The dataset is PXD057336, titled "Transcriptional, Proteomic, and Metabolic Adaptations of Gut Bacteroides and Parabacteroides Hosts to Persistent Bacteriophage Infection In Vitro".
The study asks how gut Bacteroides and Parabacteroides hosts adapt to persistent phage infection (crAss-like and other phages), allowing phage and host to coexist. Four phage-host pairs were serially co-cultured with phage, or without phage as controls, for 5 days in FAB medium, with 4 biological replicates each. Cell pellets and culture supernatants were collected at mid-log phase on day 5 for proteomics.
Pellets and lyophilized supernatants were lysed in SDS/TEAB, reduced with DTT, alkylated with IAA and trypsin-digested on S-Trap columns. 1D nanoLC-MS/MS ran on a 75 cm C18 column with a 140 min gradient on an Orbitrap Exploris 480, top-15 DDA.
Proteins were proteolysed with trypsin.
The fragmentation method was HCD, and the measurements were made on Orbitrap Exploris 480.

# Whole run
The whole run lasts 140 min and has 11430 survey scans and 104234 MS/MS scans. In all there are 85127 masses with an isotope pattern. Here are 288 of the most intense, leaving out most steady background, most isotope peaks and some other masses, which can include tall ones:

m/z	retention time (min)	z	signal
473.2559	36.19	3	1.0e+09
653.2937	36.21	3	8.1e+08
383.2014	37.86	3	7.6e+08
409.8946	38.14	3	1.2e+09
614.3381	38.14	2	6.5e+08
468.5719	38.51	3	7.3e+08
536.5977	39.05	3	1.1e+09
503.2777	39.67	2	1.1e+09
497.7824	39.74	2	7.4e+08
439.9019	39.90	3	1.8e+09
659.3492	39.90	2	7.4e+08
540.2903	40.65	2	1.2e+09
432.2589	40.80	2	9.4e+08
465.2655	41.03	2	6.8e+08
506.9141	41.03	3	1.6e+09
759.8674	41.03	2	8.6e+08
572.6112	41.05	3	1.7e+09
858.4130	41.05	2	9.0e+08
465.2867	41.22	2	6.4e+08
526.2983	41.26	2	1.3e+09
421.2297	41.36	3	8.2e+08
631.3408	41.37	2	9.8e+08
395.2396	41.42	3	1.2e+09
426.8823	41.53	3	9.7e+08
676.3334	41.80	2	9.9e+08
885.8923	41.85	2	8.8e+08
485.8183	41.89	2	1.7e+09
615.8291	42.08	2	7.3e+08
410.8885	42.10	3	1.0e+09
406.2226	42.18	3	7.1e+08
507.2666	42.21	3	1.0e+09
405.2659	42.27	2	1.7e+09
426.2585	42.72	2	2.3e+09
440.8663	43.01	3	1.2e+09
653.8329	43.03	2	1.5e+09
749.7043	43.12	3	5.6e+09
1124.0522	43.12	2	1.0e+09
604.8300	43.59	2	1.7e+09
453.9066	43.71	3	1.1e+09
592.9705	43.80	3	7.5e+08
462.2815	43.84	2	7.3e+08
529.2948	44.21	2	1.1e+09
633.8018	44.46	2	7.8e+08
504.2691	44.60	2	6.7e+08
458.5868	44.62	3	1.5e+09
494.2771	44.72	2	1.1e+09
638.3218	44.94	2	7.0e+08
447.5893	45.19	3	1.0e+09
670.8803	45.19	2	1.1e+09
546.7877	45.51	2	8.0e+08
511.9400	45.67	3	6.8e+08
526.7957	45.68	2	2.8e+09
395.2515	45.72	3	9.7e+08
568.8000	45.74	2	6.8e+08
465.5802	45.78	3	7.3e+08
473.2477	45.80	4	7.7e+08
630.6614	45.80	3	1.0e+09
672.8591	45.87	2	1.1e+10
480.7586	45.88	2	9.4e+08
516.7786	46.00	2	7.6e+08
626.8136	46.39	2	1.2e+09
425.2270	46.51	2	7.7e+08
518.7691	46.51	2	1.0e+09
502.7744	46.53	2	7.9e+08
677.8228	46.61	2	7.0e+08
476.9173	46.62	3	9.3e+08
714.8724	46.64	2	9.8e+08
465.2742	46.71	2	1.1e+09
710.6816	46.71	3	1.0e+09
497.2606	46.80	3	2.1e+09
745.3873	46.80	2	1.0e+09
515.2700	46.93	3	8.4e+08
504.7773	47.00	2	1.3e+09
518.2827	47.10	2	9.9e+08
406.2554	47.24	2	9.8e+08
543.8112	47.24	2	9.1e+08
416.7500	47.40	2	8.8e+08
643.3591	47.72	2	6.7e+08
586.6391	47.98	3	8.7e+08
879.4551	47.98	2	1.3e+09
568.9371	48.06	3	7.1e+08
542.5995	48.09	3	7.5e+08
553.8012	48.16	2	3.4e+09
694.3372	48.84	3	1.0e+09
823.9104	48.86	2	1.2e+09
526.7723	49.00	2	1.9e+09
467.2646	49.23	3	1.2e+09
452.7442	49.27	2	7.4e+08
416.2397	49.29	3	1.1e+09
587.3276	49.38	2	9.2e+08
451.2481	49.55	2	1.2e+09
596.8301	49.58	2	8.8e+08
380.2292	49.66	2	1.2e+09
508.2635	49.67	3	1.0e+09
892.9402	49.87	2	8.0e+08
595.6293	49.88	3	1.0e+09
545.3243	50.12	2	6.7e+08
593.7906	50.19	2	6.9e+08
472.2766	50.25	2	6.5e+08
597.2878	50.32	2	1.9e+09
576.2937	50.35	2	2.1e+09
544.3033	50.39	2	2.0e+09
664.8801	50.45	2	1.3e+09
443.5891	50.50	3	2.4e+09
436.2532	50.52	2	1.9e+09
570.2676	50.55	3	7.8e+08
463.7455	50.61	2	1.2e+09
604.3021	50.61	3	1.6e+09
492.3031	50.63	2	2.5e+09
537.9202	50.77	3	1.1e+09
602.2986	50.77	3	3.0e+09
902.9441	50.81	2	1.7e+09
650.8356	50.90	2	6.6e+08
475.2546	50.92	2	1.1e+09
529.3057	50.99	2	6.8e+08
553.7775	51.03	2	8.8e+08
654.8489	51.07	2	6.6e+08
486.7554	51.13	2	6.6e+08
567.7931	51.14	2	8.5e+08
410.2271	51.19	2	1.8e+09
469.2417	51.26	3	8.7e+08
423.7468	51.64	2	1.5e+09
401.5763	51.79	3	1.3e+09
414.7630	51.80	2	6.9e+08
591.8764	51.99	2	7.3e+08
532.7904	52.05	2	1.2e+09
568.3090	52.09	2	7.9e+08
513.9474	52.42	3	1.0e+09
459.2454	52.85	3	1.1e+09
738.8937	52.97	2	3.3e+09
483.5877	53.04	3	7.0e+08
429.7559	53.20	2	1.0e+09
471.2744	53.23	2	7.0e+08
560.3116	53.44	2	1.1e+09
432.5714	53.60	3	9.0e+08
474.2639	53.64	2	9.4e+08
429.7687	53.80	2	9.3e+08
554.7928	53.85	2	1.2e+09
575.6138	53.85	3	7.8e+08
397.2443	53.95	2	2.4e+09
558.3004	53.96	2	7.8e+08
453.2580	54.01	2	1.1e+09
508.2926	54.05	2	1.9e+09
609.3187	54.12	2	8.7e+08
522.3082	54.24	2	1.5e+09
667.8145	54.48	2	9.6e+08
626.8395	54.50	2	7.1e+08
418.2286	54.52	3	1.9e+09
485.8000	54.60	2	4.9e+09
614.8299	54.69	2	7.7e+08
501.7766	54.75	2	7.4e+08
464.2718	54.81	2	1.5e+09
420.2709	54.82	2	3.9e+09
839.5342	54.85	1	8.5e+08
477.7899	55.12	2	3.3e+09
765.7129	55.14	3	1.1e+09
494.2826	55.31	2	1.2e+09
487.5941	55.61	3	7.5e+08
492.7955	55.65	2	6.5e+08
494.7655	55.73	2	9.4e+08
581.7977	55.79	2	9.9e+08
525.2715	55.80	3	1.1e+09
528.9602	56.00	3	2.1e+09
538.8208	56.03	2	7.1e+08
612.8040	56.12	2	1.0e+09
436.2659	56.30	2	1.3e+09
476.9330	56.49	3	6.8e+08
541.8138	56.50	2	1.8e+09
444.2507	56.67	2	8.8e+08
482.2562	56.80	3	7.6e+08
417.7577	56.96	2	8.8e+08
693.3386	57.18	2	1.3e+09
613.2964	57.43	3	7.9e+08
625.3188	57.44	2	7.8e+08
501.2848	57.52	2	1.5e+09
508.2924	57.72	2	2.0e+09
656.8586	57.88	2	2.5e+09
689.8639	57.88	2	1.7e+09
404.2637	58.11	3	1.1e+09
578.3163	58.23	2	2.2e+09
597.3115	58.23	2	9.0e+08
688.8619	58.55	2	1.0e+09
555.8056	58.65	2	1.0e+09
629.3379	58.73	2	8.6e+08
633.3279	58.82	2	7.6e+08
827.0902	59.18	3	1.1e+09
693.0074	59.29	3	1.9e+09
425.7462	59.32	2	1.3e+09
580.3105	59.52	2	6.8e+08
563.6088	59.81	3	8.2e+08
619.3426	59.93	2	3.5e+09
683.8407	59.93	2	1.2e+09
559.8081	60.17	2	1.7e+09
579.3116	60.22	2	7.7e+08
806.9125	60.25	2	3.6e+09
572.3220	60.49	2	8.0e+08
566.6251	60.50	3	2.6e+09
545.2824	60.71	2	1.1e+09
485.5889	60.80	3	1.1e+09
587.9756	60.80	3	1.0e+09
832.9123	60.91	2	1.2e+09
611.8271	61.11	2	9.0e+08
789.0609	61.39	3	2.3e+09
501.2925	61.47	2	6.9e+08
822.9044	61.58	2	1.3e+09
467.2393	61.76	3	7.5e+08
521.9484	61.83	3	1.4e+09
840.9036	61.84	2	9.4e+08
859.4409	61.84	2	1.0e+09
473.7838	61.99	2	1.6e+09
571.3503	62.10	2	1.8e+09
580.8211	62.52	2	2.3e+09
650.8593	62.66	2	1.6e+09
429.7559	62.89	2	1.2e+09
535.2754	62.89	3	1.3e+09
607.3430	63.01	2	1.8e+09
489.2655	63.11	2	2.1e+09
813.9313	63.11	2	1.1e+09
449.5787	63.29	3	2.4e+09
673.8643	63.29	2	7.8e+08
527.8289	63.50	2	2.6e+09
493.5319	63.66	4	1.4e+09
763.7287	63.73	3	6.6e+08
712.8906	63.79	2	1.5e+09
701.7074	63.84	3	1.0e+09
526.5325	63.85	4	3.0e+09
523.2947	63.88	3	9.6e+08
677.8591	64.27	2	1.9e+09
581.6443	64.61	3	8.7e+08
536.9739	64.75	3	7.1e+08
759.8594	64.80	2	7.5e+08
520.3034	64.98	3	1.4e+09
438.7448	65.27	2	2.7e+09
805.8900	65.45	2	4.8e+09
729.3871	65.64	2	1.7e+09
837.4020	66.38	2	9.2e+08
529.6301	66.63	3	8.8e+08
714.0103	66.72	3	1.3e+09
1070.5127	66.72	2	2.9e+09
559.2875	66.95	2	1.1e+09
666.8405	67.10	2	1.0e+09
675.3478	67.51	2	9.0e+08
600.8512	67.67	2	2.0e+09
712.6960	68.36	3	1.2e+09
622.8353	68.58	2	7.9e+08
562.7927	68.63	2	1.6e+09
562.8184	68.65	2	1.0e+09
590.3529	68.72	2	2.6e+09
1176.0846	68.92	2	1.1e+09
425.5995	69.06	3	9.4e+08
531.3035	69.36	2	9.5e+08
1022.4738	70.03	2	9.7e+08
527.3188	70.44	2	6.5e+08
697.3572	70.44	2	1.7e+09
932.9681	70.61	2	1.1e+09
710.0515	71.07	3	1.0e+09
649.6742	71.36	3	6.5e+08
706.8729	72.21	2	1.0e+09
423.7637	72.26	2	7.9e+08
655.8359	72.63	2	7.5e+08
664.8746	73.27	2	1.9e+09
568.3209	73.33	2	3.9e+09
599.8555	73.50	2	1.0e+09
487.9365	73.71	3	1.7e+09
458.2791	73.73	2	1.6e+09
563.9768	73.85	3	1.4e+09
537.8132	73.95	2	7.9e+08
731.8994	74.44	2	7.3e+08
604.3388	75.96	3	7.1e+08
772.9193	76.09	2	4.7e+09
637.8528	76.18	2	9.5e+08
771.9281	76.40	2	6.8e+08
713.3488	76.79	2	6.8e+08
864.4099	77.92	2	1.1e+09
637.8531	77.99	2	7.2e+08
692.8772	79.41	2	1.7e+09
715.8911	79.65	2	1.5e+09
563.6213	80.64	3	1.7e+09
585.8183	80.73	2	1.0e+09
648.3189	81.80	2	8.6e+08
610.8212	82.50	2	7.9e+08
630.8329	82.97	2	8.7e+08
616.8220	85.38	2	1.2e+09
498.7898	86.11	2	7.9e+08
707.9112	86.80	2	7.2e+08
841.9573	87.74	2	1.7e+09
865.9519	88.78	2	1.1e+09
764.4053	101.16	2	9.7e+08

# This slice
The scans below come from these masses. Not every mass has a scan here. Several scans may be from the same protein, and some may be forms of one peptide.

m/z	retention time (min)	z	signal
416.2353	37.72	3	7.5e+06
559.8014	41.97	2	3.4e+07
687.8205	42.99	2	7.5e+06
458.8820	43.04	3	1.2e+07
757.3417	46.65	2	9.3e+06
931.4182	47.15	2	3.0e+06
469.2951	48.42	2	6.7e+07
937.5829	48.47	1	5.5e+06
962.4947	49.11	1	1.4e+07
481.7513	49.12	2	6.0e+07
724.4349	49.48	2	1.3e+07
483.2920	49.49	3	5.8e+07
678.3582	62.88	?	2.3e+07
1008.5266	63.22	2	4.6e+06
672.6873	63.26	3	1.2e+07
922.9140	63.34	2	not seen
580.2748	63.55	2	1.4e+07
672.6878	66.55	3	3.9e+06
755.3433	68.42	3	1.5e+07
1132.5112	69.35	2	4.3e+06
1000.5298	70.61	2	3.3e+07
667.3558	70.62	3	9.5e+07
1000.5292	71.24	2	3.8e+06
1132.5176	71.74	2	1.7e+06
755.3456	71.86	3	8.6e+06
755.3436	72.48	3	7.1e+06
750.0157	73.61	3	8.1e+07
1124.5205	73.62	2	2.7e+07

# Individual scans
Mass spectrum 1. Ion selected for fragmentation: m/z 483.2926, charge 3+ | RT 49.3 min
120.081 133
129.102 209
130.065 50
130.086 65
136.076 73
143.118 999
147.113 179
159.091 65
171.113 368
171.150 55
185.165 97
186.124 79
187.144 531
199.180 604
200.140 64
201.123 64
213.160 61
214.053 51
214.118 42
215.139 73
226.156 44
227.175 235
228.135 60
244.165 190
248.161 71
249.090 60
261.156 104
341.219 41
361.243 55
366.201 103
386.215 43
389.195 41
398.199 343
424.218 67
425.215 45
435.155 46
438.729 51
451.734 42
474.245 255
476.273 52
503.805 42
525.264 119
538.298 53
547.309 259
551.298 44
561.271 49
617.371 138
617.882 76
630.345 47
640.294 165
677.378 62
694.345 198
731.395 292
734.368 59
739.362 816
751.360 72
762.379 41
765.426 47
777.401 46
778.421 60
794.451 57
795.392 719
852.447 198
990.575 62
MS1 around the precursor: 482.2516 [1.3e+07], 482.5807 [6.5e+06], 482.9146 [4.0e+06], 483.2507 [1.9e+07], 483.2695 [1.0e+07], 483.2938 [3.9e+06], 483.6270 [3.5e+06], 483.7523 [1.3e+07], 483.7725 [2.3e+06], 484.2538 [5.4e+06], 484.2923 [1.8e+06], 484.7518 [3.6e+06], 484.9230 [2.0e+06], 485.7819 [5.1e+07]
Peak identities:
mz,ion
147.113,y1
244.165,y2
794.451,y7
503.805,y9++
617.371,y11++
215.139,b2
129.102,y1-H2O
130.086,y1-NH3
226.156,y2-H2O
187.144,a2
Possible peptides:
1) TINILVHKDAVPK | 0.90
Further peaks fit a co-eluting peptide: AVTM(ox)ADITK, charge 2, m/z 483.25; its peaks: b2 171.113, y2 248.161, y3 361.243, y4 476.273, y5 547.309, y6 694.345, y7 795.392

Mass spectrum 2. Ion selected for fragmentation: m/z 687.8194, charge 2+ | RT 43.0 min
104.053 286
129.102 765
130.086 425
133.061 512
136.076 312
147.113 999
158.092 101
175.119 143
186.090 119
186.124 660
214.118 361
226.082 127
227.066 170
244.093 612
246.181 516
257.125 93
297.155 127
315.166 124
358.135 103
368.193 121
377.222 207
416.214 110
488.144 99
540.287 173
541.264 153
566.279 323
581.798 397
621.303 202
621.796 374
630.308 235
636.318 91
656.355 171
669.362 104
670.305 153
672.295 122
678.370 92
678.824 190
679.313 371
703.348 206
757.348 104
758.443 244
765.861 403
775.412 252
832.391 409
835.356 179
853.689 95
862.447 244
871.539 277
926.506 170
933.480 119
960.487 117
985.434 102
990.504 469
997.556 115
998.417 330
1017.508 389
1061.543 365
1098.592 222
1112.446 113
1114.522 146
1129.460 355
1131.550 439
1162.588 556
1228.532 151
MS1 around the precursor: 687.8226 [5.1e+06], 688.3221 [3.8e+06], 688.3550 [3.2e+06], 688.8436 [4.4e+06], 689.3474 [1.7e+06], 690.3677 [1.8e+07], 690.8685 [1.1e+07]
Peak identities:
mz,ion
147.113,y1
246.181,y2
377.222,y3
540.287,y4
703.348,y5
832.391,y6
960.487,y7
1017.508,y8
1131.550,y9
566.279,y9++
630.308,y10++
244.093,b2
358.135,b3
672.295,b6
835.356,b7
998.417,b8
1129.460,b9
1228.532,b10
129.102,y1-H2O
130.086,y1-NH3
1114.522,y9-NH3
621.303,y10-H2O++
621.796,y10-NH3++
226.082,b2-H2O
227.066,b2-NH3
679.313,precursor-NH3++
186.124,internal GK
104.053,immonium M
136.076,immonium Y
Possible peptides:
1) DQNGKEYYMVK | 0.99
Further peaks fit a co-eluting peptide: NVTAGASPM(ox)DIKR, charge 2, m/z 688.35; its peaks: y1 175.119, b2 214.118, b3 315.166, y6 775.412, y7 862.447, y8 933.480, y9 990.504, y10 1061.543, y11 1162.588

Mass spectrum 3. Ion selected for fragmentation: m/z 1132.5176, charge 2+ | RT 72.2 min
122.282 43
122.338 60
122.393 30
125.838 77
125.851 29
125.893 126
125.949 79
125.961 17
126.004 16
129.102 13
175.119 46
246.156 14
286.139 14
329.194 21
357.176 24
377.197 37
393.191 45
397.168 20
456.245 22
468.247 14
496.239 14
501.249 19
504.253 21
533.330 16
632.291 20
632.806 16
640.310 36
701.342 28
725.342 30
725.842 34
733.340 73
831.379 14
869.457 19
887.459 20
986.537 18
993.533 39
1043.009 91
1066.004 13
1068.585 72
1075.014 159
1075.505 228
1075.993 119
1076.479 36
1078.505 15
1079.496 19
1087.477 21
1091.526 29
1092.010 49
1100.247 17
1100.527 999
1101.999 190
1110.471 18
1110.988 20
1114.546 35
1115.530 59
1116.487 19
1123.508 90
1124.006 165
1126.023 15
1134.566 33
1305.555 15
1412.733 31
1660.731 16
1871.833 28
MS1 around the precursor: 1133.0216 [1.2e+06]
Peak identities:
mz,ion
175.119,y1
246.156,y2
393.191,y3
1123.508,y11
640.310,y12++
733.340,y14++
1075.014,y21++
286.139,b3
357.176,b4
456.245,b5
1871.833,b19
329.194,y3-CH4SO
701.342,y14-CH4SO++
1660.731,y16-NH3
1043.009,y21-CH4SO++
1066.004,y21-H2O++
1124.006,precursor-NH3++
Possible peptides:
1) DGIAVMPDADRGAELTGSDM(ox)AR | 0.90

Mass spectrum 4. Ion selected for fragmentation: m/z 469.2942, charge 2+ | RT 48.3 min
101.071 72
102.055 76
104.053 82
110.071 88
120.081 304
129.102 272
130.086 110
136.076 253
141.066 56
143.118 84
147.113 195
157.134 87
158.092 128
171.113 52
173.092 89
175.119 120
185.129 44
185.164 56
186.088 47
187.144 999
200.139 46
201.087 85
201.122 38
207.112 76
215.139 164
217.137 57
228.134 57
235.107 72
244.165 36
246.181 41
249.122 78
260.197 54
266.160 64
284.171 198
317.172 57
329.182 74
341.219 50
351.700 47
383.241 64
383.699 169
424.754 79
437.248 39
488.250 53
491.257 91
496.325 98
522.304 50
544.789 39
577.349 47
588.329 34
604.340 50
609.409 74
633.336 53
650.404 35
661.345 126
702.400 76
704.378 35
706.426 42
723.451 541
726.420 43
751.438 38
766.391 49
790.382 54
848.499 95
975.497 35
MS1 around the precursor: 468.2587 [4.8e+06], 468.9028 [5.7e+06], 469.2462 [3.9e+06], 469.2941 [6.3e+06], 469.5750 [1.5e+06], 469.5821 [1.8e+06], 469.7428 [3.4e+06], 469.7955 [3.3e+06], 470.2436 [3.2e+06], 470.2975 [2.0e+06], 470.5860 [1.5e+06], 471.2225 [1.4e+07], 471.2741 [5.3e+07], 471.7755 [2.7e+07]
Against scan 1, this peptide measures about 510.28 Da lighter. Recurring here: scan 1's b2 and y1. Moved by the same mass: that scan's y7 to 284.171 (y2 here).
Peak identities:
mz,ion
147.113,y1
284.171,y2
383.241,y3
496.325,y4
609.409,y5
723.451,y6
215.139,b2
329.182,b3
129.102,y1-H2O
130.086,y1-NH3
266.160,y2-H2O
706.426,y6-NH3
187.144,a2
200.139,internal IN-CO
228.134,internal IN
341.219,internal INI
110.071,immonium H
Possible peptides:
1) TINILVHK | 0.99

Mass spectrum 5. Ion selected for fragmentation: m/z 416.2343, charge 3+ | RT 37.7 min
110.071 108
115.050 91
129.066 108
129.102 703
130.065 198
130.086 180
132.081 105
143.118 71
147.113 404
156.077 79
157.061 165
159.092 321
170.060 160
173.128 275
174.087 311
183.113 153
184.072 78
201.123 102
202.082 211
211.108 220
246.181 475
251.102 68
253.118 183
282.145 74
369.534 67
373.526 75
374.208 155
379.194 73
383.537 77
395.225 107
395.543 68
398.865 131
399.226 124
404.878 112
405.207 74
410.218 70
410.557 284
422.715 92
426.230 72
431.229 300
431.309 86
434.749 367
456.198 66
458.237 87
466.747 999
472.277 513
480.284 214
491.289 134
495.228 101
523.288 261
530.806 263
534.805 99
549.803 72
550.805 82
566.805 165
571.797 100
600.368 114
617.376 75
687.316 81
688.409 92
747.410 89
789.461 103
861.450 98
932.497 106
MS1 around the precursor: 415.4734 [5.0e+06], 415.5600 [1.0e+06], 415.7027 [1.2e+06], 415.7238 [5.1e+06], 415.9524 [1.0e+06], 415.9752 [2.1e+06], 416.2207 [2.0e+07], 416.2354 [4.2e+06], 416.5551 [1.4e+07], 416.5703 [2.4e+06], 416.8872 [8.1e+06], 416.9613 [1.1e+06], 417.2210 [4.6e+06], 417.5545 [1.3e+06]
Peak identities:
mz,ion
147.113,y1
431.309,y3
617.376,y5
688.409,y6
789.461,y7
395.225,y7++
480.284,y9++
530.806,y10++
458.237,b4
550.805,b10++
129.102,y1-H2O
130.086,y1-NH3
410.557,precursor-NH3+++
159.092,immonium W
Possible peptides:
1) WTGLTAADKRK | 0.99
Further peaks fit a co-eluting peptide: NSLANM(ox)KPEVK, charge 3, m/z 416.22; its peaks: b2 202.082, y2 246.181, y4 472.277, y5 600.368, y6 747.410, y7 861.450

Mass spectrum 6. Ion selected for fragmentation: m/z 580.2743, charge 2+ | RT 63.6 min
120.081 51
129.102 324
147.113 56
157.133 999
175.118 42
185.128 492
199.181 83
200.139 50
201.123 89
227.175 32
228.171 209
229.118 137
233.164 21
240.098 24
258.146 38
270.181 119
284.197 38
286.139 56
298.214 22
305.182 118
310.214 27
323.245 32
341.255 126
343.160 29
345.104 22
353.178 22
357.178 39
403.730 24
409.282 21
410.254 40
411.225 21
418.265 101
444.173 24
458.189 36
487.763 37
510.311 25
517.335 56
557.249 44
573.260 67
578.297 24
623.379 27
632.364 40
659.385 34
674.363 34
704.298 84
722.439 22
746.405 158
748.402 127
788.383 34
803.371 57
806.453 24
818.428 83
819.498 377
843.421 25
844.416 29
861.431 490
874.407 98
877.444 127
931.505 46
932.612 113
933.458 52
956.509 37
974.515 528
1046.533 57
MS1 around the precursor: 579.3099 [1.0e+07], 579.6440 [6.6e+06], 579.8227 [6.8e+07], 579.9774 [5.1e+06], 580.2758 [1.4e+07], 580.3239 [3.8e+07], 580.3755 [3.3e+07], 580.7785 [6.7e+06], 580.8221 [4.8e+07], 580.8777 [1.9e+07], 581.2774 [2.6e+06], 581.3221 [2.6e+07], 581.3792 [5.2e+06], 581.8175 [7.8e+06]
Relative to scan 3, this peptide measures about 1104.49 Da lighter. Recurring here: that scan's b3, b4 and y1.
Peak identities:
mz,ion
175.118,y1
573.260,y5
704.298,y6
803.371,y7
874.407,y8
286.139,b3
357.178,b4
258.146,a3
Possible peptides:
1) DGIAVMPDADR | 0.85
Further peaks fit a co-eluting peptide: AIVEGINMVSK, charge 2, m/z 580.82; its peaks: y1 147.113, b2 185.128, b3 284.197, y5 578.297, y7 748.402, y8 877.444

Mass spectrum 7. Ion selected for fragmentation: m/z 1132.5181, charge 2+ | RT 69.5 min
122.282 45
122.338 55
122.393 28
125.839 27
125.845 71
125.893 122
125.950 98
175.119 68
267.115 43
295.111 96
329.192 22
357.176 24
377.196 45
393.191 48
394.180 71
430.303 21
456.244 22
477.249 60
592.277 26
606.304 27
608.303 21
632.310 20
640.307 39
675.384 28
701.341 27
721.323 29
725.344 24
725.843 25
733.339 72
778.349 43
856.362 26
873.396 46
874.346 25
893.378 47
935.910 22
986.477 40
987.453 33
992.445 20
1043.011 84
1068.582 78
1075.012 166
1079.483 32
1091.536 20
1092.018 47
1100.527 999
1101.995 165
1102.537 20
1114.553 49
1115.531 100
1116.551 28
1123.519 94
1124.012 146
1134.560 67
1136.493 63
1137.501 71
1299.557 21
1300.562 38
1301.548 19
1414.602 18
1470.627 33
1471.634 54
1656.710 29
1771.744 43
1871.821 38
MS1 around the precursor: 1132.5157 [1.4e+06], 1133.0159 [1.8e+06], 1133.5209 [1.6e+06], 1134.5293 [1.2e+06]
Same precursor as scan 3, but 3 min earlier. Recurring here: that scan's b5, b19, y1, y3, y11, y12++, y14++ and y21++.
Peak identities:
mz,ion
175.119,y1
393.191,y3
1123.519,y11
640.307,y12++
733.339,y14++
1075.012,y21++
357.176,b4
456.244,b5
1871.821,b19
329.192,y3-CH4SO
608.303,y12-CH4SO++
701.341,y14-CH4SO++
1043.011,y21-CH4SO++
1124.012,precursor-NH3++
Possible peptides:
1) DGIAVMPDADRGAELTGSDM(ox)AR | 0.85
Further peaks fit a co-eluting peptide: YMVVDGQGNYGSVDGDSAAAMR, charge 2, m/z 1131.99; its peaks: b2 295.111, y3 377.196, b3 394.180, y6 606.304, y8 778.349, y9 893.378, y10 992.445, y11 1079.483, y12 1136.493, y13 1299.557, y15 1470.627

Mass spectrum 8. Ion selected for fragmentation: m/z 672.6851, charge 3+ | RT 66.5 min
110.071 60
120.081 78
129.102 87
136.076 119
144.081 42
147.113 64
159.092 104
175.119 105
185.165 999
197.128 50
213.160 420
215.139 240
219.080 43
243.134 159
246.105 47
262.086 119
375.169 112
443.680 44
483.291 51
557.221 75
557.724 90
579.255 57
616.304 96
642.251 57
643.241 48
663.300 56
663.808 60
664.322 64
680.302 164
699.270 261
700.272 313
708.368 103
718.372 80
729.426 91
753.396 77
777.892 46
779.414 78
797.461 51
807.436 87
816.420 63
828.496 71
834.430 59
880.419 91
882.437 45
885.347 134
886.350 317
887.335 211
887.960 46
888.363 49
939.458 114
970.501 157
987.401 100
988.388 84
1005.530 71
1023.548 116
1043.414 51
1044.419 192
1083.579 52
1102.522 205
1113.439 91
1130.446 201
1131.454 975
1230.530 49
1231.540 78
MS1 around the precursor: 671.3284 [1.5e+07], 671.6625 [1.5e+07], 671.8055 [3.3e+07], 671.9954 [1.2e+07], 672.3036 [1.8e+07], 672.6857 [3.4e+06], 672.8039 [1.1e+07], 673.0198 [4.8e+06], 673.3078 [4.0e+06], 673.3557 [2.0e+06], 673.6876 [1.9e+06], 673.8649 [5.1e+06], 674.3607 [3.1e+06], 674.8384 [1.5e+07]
Peak identities:
mz,ion
175.119,y1
579.255,y4
680.302,y5
880.419,y7
243.134,b2
1023.548,b9
616.304,y5-CH4SO
816.420,y7-CH4SO
1005.530,b9-H2O
215.139,a2
Possible peptides:
1) ELTSRPLPEITVTQEM(ox)R | 0.90
Further peaks fit a co-eluting peptide: IEYGEAAFYGPK, charge 2, m/z 672.83; its peaks: y1 147.113, b6 663.300, y7 753.396, y8 882.437, y9 939.458, y10 1102.522

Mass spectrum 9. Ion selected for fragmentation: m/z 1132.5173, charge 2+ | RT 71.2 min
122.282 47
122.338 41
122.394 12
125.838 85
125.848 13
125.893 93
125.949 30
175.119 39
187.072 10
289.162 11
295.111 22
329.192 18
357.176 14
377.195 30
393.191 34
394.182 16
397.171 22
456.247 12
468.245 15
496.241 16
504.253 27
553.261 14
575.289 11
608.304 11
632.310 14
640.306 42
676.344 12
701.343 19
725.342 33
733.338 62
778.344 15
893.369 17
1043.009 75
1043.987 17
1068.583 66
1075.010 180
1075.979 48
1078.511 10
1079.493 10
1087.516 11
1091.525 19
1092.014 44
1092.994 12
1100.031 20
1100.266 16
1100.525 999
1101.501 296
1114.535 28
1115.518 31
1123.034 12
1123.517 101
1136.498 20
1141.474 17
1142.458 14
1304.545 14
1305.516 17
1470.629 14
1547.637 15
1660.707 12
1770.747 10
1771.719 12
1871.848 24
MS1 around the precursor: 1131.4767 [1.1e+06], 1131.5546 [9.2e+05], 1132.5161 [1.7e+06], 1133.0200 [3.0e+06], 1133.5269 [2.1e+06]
The same precursor as scan 3. Shared peaks include that scan's b4, b5, b19, y1, y3, y12++, y14++ and y21++.
Peak identities:
mz,ion
175.119,y1
393.191,y3
640.306,y12++
733.338,y14++
1075.010,y21++
357.176,b4
456.247,b5
1871.848,b19
329.192,y3-CH4SO
608.304,y12-CH4SO++
701.343,y14-CH4SO++
1660.707,y16-NH3
1043.009,y21-CH4SO++
1100.525,precursor-CH4SO++
Possible peptides:
1) DGIAVMPDADRGAELTGSDM(ox)AR | 0.90

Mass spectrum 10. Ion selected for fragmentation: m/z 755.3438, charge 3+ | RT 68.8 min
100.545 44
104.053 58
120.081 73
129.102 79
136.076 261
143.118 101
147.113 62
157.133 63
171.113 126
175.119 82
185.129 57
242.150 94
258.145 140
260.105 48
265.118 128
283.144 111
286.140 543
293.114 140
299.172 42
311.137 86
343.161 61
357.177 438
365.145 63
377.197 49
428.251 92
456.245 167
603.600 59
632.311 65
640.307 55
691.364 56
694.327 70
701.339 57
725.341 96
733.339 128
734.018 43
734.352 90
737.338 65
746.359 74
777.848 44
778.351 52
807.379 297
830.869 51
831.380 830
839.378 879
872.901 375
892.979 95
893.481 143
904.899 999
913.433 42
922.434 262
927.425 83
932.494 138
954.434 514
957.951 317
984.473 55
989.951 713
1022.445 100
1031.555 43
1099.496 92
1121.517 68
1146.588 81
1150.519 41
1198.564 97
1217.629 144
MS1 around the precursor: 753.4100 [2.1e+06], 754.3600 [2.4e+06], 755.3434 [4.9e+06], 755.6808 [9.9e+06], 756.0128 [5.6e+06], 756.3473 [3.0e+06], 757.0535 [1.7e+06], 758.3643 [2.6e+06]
Same neutral mass as scan 9, in a different charge state, but 2 min earlier. A modification may sit on another residue here, which would move the fragments between the two sites. Recurring here: that scan's b4, b5 and y1.
Peak identities:
mz,ion
175.119,y1
377.197,y3
632.311,y12++
725.341,y14++
831.380,y16++
904.899,y17++
954.434,y18++
989.951,y19++
286.140,b3
357.177,b4
456.245,b5
872.901,y17-CH4SO++
922.434,y18-CH4SO++
957.951,y19-CH4SO++
258.145,a3
428.251,a5
734.018,precursor-CH4SO+++
143.118,internal GI-CO
157.133,internal IA-CO
171.113,internal GI
185.129,internal IA
242.150,internal GIA
104.053,immonium M
734.352,precursor-CH4SO+++ isotope
Possible peptides:
1) DGIAVM(ox)PDADRGAELTGSDMAR | 0.75
2) DGIAVMPDADRGAELTGSDM(ox)AR | 0.15

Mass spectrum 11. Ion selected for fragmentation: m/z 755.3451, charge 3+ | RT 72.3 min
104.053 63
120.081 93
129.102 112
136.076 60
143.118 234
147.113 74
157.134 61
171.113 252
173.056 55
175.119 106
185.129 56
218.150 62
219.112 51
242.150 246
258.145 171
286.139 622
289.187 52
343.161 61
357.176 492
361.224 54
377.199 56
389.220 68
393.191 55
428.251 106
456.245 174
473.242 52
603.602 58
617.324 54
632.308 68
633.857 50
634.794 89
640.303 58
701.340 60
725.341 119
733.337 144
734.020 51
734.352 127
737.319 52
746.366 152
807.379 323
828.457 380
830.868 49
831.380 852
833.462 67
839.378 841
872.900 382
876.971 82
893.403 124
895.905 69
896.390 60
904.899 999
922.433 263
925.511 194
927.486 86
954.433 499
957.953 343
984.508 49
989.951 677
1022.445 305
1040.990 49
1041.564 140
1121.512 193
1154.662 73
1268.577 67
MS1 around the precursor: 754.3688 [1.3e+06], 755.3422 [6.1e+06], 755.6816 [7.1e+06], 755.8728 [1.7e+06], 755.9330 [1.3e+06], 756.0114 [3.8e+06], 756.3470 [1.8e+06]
Same neutral mass as scan 9, in a different charge state. A modification may sit on another residue here, which would move the fragments between the two sites. The peaks in common include that scan's b4, b5 and y1.
Peak identities:
mz,ion
175.119,y1
377.199,y3
737.319,y7
632.308,y12++
725.341,y14++
831.380,y16++
904.899,y17++
954.433,y18++
989.951,y19++
173.056,b2
286.139,b3
357.176,b4
456.245,b5
872.900,y17-CH4SO++
896.390,y17-NH3++
922.433,y18-CH4SO++
957.953,y19-CH4SO++
258.145,a3
428.251,a5
143.118,internal GI-CO
157.134,internal IA-CO
171.113,internal GI
185.129,internal IA
242.150,internal GIA
104.053,immonium M
Possible peptides:
1) DGIAVM(ox)PDADRGAELTGSDMAR | 0.65
2) DGIAVMPDADRGAELTGSDM(ox)AR | 0.25

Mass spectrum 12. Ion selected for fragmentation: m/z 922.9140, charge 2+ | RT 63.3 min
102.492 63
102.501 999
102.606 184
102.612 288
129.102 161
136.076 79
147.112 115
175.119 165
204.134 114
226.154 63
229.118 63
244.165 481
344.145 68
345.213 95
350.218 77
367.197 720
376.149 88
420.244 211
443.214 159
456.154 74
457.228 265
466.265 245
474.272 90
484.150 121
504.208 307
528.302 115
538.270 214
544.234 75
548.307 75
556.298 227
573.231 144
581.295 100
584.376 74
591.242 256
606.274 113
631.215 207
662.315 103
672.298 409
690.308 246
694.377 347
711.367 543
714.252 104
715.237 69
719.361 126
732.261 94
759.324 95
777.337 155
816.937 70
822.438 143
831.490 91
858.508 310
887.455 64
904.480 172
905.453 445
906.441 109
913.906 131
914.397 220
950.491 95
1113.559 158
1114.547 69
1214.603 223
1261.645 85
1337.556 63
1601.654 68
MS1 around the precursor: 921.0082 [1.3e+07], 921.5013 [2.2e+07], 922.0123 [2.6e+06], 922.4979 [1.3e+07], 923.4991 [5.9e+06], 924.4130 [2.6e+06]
Peak identities:
mz,ion
147.112,y1
244.165,y2
345.213,y3
822.438,y7
950.491,y8
1113.559,y9
1214.603,y10
484.150,b4
631.215,b5
732.261,b6
1337.556,b11
1601.654,b13
129.102,y1-H2O
226.154,y2-H2O
714.252,b6-H2O
715.237,b6-NH3
456.154,a4
913.906,precursor-H2O++
914.397,precursor-NH3++
136.076,immonium Y
Possible peptides:
1) C(pyrocam)PENFTYQGKEYTPK | 0.70

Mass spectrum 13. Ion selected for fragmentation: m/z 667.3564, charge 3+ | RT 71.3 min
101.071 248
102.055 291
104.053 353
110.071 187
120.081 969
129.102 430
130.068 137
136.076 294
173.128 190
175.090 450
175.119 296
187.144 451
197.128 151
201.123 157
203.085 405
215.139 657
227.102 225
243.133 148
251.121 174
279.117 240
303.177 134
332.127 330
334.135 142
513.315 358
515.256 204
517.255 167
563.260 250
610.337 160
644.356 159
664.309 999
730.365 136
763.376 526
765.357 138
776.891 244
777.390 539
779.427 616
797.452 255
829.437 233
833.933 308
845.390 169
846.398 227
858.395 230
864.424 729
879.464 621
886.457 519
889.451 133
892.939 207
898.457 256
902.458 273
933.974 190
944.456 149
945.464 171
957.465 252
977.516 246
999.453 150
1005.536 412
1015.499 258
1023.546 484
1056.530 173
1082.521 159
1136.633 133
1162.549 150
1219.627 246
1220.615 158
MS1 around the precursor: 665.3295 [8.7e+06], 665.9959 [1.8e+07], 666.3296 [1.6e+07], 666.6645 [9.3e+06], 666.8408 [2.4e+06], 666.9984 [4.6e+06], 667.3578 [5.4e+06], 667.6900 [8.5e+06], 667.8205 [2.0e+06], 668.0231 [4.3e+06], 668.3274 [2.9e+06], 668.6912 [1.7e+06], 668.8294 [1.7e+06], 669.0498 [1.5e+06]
Relative to scan 8, this peptide measures about 15.99 Da lighter. Recurring here: that scan's b2, b9 and y1. Shifted by that mass: that scan's y4 to 563.260, y5 to 664.309, y7 to 864.424.
Peak identities:
mz,ion
175.119,y1
563.260,y4
664.309,y5
763.376,y6
864.424,y7
977.516,y8
879.464,y15++
243.133,b2
797.452,b7
1023.546,b9
1136.633,b10
1005.536,b9-H2O
610.337,b11-H2O++
102.055,a1
215.139,a2
101.071,immonium Q
104.053,immonium M
Possible peptides:
1) ELTSRPLPEITVTQEMR | 0.99
Further peaks fit a co-eluting peptide: MAELGTQLAHVDGGVPNMR, charge 3, m/z 666.00; its peaks: b2 203.085, b3 332.127, y4 517.255, y7 730.365, y8 845.390, y9 944.456

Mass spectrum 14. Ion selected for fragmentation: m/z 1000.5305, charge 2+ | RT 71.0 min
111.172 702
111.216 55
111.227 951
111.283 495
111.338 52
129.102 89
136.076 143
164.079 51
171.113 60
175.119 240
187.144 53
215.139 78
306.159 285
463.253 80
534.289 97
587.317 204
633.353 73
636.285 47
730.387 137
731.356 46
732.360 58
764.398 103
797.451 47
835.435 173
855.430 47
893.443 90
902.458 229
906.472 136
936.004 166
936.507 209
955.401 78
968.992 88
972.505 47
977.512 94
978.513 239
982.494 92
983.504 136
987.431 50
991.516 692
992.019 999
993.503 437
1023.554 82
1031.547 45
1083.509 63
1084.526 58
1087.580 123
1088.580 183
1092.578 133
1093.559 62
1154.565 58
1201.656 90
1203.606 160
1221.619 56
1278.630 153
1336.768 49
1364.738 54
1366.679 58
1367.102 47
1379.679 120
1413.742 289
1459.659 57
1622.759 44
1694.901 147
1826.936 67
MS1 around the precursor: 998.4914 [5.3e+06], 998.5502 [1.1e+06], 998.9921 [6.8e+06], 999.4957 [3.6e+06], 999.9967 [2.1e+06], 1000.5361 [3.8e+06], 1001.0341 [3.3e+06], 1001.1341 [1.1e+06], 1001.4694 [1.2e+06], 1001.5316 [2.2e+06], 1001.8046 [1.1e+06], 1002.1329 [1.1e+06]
Same neutral mass as scan 13, in a different charge state and at about the same time. Shared peaks include scan 13's b7, b9, y1 and y8.
Peak identities:
mz,ion
175.119,y1
306.159,y2
977.512,y8
1203.606,y10
1413.742,y12
936.004,y16++
587.317,b5
797.451,b7
1023.554,b9
1694.901,b15
215.139,a2
991.516,precursor-H2O++
992.019,precursor-NH3++
936.507,y16++ isotope
Possible peptides:
1) ELTSRPLPEITVTQEMR | 0.90

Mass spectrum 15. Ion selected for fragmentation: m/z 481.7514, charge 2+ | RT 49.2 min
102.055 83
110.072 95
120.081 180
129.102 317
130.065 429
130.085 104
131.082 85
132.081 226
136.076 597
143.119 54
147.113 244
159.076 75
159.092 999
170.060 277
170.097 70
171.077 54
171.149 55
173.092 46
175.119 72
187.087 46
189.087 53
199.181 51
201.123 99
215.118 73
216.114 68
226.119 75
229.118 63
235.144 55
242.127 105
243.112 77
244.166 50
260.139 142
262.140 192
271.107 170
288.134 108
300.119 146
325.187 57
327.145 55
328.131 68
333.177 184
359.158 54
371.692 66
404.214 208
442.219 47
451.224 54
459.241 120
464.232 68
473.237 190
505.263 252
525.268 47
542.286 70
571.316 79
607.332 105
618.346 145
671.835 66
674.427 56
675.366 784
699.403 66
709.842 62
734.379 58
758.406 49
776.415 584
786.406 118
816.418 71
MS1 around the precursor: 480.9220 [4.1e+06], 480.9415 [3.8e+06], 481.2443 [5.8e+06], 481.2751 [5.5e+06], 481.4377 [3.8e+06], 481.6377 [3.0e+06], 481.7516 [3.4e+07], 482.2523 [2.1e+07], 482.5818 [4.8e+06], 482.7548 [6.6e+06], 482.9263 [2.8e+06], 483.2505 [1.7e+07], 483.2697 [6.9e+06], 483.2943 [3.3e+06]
Against scan 5, this peptide measures about 284.19 Da lighter. Recurring here: that scan's y1. Shifted by that mass: scan 5's y5 to 333.177 (y3 here), y6 to 404.214 (y4 here), y7 to 505.263 (y5 here).
Peak identities:
mz,ion
147.113,y1
262.140,y2
333.177,y3
404.214,y4
505.263,y5
618.346,y6
675.366,y7
776.415,y8
288.134,b2
129.102,y1-H2O
130.085,y1-NH3
758.406,y8-H2O
327.145,b3-H2O
260.139,a2
473.237,precursor-NH3++
131.082,internal TG-CO
159.076,internal TG
173.092,internal TA
359.158,internal TAAD
159.092,immonium W
Possible peptides:
1) WTGLTAADK | 0.99

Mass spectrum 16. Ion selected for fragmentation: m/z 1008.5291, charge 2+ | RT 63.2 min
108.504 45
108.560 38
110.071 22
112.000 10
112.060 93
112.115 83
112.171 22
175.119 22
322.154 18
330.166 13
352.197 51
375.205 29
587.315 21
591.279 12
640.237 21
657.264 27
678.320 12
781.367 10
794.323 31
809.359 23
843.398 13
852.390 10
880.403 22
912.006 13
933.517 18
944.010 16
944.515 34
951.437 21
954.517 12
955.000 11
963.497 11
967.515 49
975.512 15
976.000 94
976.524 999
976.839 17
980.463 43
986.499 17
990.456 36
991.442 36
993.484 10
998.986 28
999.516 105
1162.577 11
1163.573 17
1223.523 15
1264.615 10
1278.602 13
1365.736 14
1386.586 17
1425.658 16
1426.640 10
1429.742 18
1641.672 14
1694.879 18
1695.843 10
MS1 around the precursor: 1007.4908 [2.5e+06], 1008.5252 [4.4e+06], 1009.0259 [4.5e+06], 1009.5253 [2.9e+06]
Compared with scan 14, this peptide measures about 16.00 Da heavier. Shared peaks include scan 14's b5, b15 and y1. Shifted by that mass, divided by the ion's charge: that scan's y2 to 322.154, y12 to 1429.742, y16++ to 944.010.
Peak identities:
mz,ion
175.119,y1
322.154,y2
880.403,y7
993.484,y8
1429.742,y12
944.010,y16++
587.315,b5
1694.879,b15
975.512,y8-H2O
1365.736,y12-CH4SO
912.006,y16-CH4SO++
976.524,precursor-CH4SO++
999.516,precursor-H2O++
944.515,y16++ isotope
Possible peptides:
1) ELTSRPLPEITVTQEM(ox)R | 0.90

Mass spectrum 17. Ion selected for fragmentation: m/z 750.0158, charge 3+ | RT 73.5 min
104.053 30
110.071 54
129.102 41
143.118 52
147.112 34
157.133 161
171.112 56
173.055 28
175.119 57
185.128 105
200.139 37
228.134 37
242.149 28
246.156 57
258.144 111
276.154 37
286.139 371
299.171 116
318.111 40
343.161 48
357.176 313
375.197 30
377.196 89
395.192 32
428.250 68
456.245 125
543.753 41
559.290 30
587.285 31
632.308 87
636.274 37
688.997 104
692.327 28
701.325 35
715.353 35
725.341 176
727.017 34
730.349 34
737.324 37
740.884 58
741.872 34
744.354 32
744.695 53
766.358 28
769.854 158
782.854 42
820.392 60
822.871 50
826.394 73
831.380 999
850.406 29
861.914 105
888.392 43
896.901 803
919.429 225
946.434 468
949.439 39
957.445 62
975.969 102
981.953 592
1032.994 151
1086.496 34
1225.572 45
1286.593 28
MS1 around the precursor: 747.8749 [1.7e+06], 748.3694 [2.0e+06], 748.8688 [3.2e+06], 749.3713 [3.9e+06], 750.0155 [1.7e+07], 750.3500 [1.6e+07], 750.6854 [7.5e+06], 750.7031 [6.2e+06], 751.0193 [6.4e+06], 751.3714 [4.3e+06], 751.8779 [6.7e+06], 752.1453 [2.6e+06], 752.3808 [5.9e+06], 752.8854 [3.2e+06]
Relative to scan 9, this peptide measures about 15.99 Da lighter. Shared peaks include scan 9's b4, b5 and y1. Moved by the same mass, divided by the ion's charge: that scan's y3 to 377.196, y12++ to 632.308, y14++ to 725.341.
Peak identities:
mz,ion
175.119,y1
246.156,y2
377.196,y3
636.274,y6
737.324,y7
850.406,y8
632.308,y12++
725.341,y14++
782.854,y15++
831.380,y16++
896.901,y17++
946.434,y18++
981.953,y19++
173.055,b2
286.139,b3
357.176,b4
456.245,b5
587.285,b6
822.871,y16-NH3++
888.392,y17-NH3++
826.394,b17-H2O++
258.144,a3
428.250,a5
559.290,a6
143.118,internal GI-CO
171.112,internal GI
242.149,internal GIA
318.111,internal DMA
104.053,immonium M
Possible peptides:
1) DGIAVMPDADRGAELTGSDMAR | 0.99
Further peaks fit a co-eluting peptide: ALNLDAIHDTVHEMAKDEAR, charge 3, m/z 750.37; its peaks: b2 185.128, b3 299.171, y3 375.197, y7 820.392, y8 949.439, y9 1086.496

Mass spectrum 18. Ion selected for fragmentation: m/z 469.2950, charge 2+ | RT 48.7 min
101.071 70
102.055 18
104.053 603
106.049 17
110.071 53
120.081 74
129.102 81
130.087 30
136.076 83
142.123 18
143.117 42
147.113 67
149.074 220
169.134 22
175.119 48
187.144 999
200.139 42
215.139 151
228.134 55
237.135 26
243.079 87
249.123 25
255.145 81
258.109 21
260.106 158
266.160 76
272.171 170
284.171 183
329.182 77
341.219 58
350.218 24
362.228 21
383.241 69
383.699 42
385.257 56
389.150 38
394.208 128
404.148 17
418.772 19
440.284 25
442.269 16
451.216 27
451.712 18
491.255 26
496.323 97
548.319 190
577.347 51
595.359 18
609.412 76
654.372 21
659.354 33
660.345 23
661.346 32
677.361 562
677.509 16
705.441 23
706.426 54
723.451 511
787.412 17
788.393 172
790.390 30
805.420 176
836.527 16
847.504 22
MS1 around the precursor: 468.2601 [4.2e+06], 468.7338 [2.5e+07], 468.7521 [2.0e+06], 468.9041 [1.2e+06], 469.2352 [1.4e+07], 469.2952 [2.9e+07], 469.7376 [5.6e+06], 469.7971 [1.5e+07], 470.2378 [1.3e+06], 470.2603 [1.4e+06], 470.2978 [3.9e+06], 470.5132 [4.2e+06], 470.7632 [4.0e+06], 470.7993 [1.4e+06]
Same precursor as scan 4 and at about the same time. Shared peaks include scan 4's b2, b3, y1, y2, y3, y4, y5 and y6.
Peak identities:
mz,ion
147.113,y1
284.171,y2
383.241,y3
496.323,y4
609.412,y5
723.451,y6
362.228,y6++
836.527,y7
418.772,y7++
215.139,b2
329.182,b3
442.269,b4
129.102,y1-H2O
130.087,y1-NH3
266.160,y2-H2O
706.426,y6-NH3
187.144,a2
341.219,internal INI
350.218,internal LVH
440.284,internal NILV
110.071,immonium H
Possible peptides:
1) TINILVHK | 0.99

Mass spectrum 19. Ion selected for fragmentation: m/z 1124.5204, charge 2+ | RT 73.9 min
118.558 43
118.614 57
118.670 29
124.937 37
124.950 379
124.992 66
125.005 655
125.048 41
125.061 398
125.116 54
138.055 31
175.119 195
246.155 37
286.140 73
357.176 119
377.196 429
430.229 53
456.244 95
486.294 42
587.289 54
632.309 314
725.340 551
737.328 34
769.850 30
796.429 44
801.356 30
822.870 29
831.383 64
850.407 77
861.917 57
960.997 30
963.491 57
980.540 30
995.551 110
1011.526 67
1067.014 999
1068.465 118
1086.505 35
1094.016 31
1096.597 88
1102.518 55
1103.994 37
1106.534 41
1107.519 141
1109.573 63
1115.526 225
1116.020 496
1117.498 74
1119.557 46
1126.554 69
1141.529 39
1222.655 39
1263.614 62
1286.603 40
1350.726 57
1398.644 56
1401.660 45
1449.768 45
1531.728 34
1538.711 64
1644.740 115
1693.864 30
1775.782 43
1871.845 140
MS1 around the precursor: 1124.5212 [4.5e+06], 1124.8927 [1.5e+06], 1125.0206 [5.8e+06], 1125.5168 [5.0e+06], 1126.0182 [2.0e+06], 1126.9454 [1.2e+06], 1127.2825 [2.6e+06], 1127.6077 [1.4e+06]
The same neutral mass as scan 17, in a different charge state and at about the same time. Recurring here: that scan's y1, y2, y3, y7, y8, y12++, y14++ and y16++.
Peak identities:
mz,ion
175.119,y1
246.155,y2
377.196,y3
737.328,y7
850.407,y8
1107.519,y11
1263.614,y12
632.309,y12++
725.340,y14++
831.383,y16++
1067.014,y21++
286.140,b3
357.176,b4
456.244,b5
587.289,b6
1141.529,b11
1398.644,b14
1871.845,b19
1644.740,y16-NH3
822.870,y16-NH3++
1775.782,y17-NH3
1115.526,precursor-H2O++
1116.020,precursor-H2O++ isotope
Possible peptides:
1) DGIAVMPDADRGAELTGSDMAR | 0.99

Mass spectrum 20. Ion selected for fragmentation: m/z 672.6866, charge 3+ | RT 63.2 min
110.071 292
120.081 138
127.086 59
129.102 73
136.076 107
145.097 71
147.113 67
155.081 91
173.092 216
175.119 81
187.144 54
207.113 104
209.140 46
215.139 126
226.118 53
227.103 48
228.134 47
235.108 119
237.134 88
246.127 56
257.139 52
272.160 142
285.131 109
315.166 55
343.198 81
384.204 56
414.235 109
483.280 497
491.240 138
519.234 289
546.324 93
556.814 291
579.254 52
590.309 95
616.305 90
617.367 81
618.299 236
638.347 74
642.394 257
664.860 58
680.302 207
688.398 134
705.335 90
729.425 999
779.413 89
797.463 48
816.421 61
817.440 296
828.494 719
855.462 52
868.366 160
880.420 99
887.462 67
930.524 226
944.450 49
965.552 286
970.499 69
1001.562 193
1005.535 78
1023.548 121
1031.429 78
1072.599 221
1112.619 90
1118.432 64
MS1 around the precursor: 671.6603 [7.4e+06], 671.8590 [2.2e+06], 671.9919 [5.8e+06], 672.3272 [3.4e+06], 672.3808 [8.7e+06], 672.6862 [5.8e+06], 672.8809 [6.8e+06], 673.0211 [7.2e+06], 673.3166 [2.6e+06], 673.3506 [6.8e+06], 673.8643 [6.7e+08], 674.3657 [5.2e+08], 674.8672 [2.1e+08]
The same precursor as scan 8, but 3 min earlier. Recurring here: that scan's b9, y1, y4, y5 and y7.
Peak identities:
mz,ion
175.119,y1
579.254,y4
680.302,y5
880.420,y7
887.462,y15++
1023.548,b9
616.305,y5-CH4SO
816.421,y7-CH4SO
1005.535,b9-H2O
215.139,a2
Possible peptides:
1) ELTSRPLPEITVTQEM(ox)R | 0.90
Further peaks fit a co-eluting peptide: TAVAAIEAAGGSVVK, charge 2, m/z 672.38; its peaks: y1 147.113, b2 173.092, b3 272.160, b4 343.198, b5 414.235, y6 546.324, y8 688.398, y9 817.440, b10 855.462, y10 930.524, y11 1001.562, y12 1072.599

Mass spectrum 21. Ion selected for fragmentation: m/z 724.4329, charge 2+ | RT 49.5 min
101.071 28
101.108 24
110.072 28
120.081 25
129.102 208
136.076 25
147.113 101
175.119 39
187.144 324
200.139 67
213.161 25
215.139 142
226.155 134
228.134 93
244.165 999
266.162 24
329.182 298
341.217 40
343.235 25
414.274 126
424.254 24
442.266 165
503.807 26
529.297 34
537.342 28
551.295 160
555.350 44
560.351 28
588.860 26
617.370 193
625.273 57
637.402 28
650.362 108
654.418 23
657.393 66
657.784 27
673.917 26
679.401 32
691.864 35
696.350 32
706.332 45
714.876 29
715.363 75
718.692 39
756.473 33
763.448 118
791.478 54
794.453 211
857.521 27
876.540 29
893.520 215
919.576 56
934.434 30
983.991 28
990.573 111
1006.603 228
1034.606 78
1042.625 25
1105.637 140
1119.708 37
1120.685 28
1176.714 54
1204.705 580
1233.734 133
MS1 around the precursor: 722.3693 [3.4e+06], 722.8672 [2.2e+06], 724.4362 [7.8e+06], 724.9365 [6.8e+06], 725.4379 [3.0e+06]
Same neutral mass as scan 1, in a different charge state and at about the same time. The peaks in common include scan 1's b2, y1, y2, y7, y9++ and y11++.
Peak identities:
mz,ion
147.113,y1
244.165,y2
343.235,y3
414.274,y4
529.297,y5
657.393,y6
794.453,y7
893.520,y8
1006.603,y9
503.807,y9++
560.351,y10++
1233.734,y11
617.370,y11++
673.917,y12++
215.139,b2
329.182,b3
442.266,b4
555.350,b5
654.418,b6
791.478,b7
919.576,b8
1034.606,b9
1105.637,b10
1204.705,b11
129.102,y1-H2O
226.155,y2-H2O
424.254,b4-H2O
537.342,b5-H2O
187.144,a2
1176.714,a11
200.139,internal IN-CO
213.161,internal LV
228.134,internal IN
266.162,internal HK
341.217,internal INI
101.108,immonium K
110.072,immonium H
Possible peptides:
1) TINILVHKDAVPK | 0.99

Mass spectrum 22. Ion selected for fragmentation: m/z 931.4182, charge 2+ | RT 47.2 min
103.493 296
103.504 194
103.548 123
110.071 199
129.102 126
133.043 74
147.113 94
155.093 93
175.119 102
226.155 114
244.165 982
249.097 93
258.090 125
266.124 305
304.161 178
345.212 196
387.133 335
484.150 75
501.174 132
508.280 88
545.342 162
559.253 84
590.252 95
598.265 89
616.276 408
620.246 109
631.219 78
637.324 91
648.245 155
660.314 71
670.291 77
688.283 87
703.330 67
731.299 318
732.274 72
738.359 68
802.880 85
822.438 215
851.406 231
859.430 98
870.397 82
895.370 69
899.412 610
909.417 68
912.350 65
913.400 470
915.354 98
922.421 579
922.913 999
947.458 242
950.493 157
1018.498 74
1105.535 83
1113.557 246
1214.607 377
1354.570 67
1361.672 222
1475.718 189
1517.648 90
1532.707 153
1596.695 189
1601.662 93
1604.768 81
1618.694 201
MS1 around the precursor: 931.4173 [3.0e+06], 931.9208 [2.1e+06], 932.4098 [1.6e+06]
Peak identities:
mz,ion
147.113,y1
244.165,y2
345.212,y3
508.280,y4
637.324,y5
822.438,y7
950.493,y8
1113.557,y9
1214.607,y10
1361.672,y11
1475.718,y12
738.359,y12++
1604.768,y13
802.880,y13++
851.406,y14++
258.090,b2
387.133,b3
501.174,b4
648.245,b5
912.350,b7
1354.570,b11
1517.648,b12
1618.694,b13
129.102,y1-H2O
226.155,y2-H2O
484.150,b4-NH3
631.219,b5-NH3
732.274,b6-NH3
1601.662,b13-NH3
133.043,a1
620.246,a5
922.421,precursor-H2O++
922.913,precursor-NH3++
Possible peptides:
1) C(cam)PENFTYQGKEYTPK | 0.90

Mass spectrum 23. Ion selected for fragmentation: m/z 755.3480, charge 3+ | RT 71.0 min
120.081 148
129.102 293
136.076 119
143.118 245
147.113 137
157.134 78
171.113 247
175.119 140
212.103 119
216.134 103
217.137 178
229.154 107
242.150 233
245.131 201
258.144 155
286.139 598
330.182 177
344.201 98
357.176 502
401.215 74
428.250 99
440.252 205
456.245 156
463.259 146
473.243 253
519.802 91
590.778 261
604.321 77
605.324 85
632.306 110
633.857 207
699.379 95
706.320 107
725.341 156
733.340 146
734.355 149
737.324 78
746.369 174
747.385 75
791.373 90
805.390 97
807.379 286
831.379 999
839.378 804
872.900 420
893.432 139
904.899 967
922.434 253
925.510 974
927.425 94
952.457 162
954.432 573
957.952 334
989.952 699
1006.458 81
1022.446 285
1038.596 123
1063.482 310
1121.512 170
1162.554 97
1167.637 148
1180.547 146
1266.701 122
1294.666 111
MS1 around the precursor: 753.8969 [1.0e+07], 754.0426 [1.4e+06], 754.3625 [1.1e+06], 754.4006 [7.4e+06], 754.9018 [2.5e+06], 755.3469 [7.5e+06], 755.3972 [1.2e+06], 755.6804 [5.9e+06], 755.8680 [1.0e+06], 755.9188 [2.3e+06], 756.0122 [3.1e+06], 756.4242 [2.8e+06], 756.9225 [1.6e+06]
Same neutral mass as scan 7, at another charge. A modification may sit on another residue here, which would move the fragments between the two sites. The peaks in common include that scan's b4, b5 and y1.
Peak identities:
mz,ion
175.119,y1
737.324,y7
632.306,y12++
725.341,y14++
831.379,y16++
904.899,y17++
954.432,y18++
989.952,y19++
286.139,b3
357.176,b4
456.245,b5
872.900,y17-CH4SO++
922.434,y18-CH4SO++
957.952,y19-CH4SO++
258.144,a3
428.250,a5
242.150,internal GIA
Possible peptides:
1) DGIAVM(ox)PDADRGAELTGSDMAR | 0.90
Further peaks fit a co-eluting peptide: IMVELPGIKEPER, charge 2, m/z 755.92; its peaks: b2 245.131, b3 344.201, y3 401.215, b4 473.243, y8 925.510, y9 1038.596, y10 1167.637, y11 1266.701

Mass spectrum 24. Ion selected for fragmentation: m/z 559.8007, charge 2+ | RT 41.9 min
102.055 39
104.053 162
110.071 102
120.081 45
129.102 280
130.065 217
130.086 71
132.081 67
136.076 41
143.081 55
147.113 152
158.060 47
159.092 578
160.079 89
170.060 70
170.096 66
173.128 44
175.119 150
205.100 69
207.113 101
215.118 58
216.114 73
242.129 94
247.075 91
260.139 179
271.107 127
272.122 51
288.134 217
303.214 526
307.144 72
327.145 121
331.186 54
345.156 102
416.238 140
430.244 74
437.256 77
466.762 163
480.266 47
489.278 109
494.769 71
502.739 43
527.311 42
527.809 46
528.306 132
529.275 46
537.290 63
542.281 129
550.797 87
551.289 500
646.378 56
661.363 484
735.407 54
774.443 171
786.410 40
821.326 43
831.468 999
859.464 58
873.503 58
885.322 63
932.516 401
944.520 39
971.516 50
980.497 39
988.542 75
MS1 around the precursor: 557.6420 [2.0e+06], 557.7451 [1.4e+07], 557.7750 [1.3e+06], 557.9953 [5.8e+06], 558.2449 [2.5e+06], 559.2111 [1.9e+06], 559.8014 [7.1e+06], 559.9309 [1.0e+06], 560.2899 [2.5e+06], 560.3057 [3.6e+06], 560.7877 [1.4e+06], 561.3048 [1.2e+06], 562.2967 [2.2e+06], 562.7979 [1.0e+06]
Against scan 5, this peptide measures about 128.09 Da lighter. Moved by the same mass, divided by the ion's charge: that scan's y3 to 303.214 (y2 here), y5 to 489.278 (y4 here), y7 to 661.363 (y6 here), y7++ to 331.186 (y6++ here), y9++ to 416.238 (y8++ here).
Peak identities:
mz,ion
175.119,y1
303.214,y2
489.278,y4
661.363,y6
331.186,y6++
774.443,y7
831.468,y8
416.238,y8++
932.516,y9
466.762,y9++
288.134,b2
345.156,b3
327.145,b3-H2O
260.139,a2
550.797,precursor-H2O++
551.289,precursor-NH3++
143.081,internal AA
159.092,immonium W
Possible peptides:
1) WTGLTAADKR | 0.99

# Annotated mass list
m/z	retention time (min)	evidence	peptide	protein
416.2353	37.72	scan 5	WTGLTAADKRK	Aminopeptidase (A0A3E4KQ90)
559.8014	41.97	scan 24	WTGLTAADKR	Aminopeptidase (A0A3E4KQ90)
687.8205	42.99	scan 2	DQNGKEYYMVK	Aminopeptidase (A0A3E4KQ90)
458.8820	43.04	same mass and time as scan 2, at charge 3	DQNGKEYYMVK	Aminopeptidase (A0A3E4KQ90)
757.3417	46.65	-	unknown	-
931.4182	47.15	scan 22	C(cam)PENFTYQGKEYTPK	Aminopeptidase (A0A3E4KQ90)
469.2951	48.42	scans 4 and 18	TINILVHK	Aminopeptidase (A0A3E4KQ90)
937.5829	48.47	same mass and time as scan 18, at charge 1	TINILVHK	Aminopeptidase (A0A3E4KQ90)
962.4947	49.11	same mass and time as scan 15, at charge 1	WTGLTAADK	Aminopeptidase (A0A3E4KQ90)
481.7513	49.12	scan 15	WTGLTAADK	Aminopeptidase (A0A3E4KQ90)
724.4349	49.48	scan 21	TINILVHKDAVPK	Aminopeptidase (A0A3E4KQ90)
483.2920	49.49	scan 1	TINILVHKDAVPK	Aminopeptidase (A0A3E4KQ90)
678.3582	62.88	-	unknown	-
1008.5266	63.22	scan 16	ELTSRPLPEITVTQEM(ox)R	Aminopeptidase (A0A3E4KQ90)
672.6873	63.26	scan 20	ELTSRPLPEITVTQEM(ox)R	Aminopeptidase (A0A3E4KQ90)
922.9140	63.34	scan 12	C(pyrocam)PENFTYQGKEYTPK (uncertain)	Aminopeptidase (A0A3E4KQ90), if the peptide is right
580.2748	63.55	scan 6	DGIAVMPDADR	Aminopeptidase (A0A3E4KQ90)
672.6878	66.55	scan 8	ELTSRPLPEITVTQEM(ox)R	Aminopeptidase (A0A3E4KQ90)
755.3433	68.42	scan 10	DGIAVM(ox)PDADRGAELTGSDMAR (site uncertain)	Aminopeptidase (A0A3E4KQ90)
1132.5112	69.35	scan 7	DGIAVMPDADRGAELTGSDM(ox)AR	Aminopeptidase (A0A3E4KQ90)
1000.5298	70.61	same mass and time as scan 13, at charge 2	ELTSRPLPEITVTQEMR	Aminopeptidase (A0A3E4KQ90)
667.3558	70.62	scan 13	ELTSRPLPEITVTQEMR	Aminopeptidase (A0A3E4KQ90)
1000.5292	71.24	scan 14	ELTSRPLPEITVTQEMR	Aminopeptidase (A0A3E4KQ90)
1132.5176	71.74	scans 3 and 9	DGIAVMPDADRGAELTGSDM(ox)AR	Aminopeptidase (A0A3E4KQ90)
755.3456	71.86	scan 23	DGIAVM(ox)PDADRGAELTGSDMAR	Aminopeptidase (A0A3E4KQ90)
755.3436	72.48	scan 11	DGIAVM(ox)PDADRGAELTGSDMAR (site uncertain)	Aminopeptidase (A0A3E4KQ90)
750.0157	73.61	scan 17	DGIAVMPDADRGAELTGSDMAR	Aminopeptidase (A0A3E4KQ90)
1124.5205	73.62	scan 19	DGIAVMPDADRGAELTGSDMAR	Aminopeptidase (A0A3E4KQ90)

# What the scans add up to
- Scans 1, 2, 3, 4, 5, 6, 7, 8, 9, 10, 11, 13, 14, 15, 16, 17, 18, 19, 20, 21, 22, 23 and 24: 10 peptides of Aminopeptidase (DWX27_14170, A0A3E4KQ90, Bacteroides intestinalis). These scans cover residues 177-191, 268-317, 340-350 and 374-386 of its 395 residues. Scan 12 may belong here too.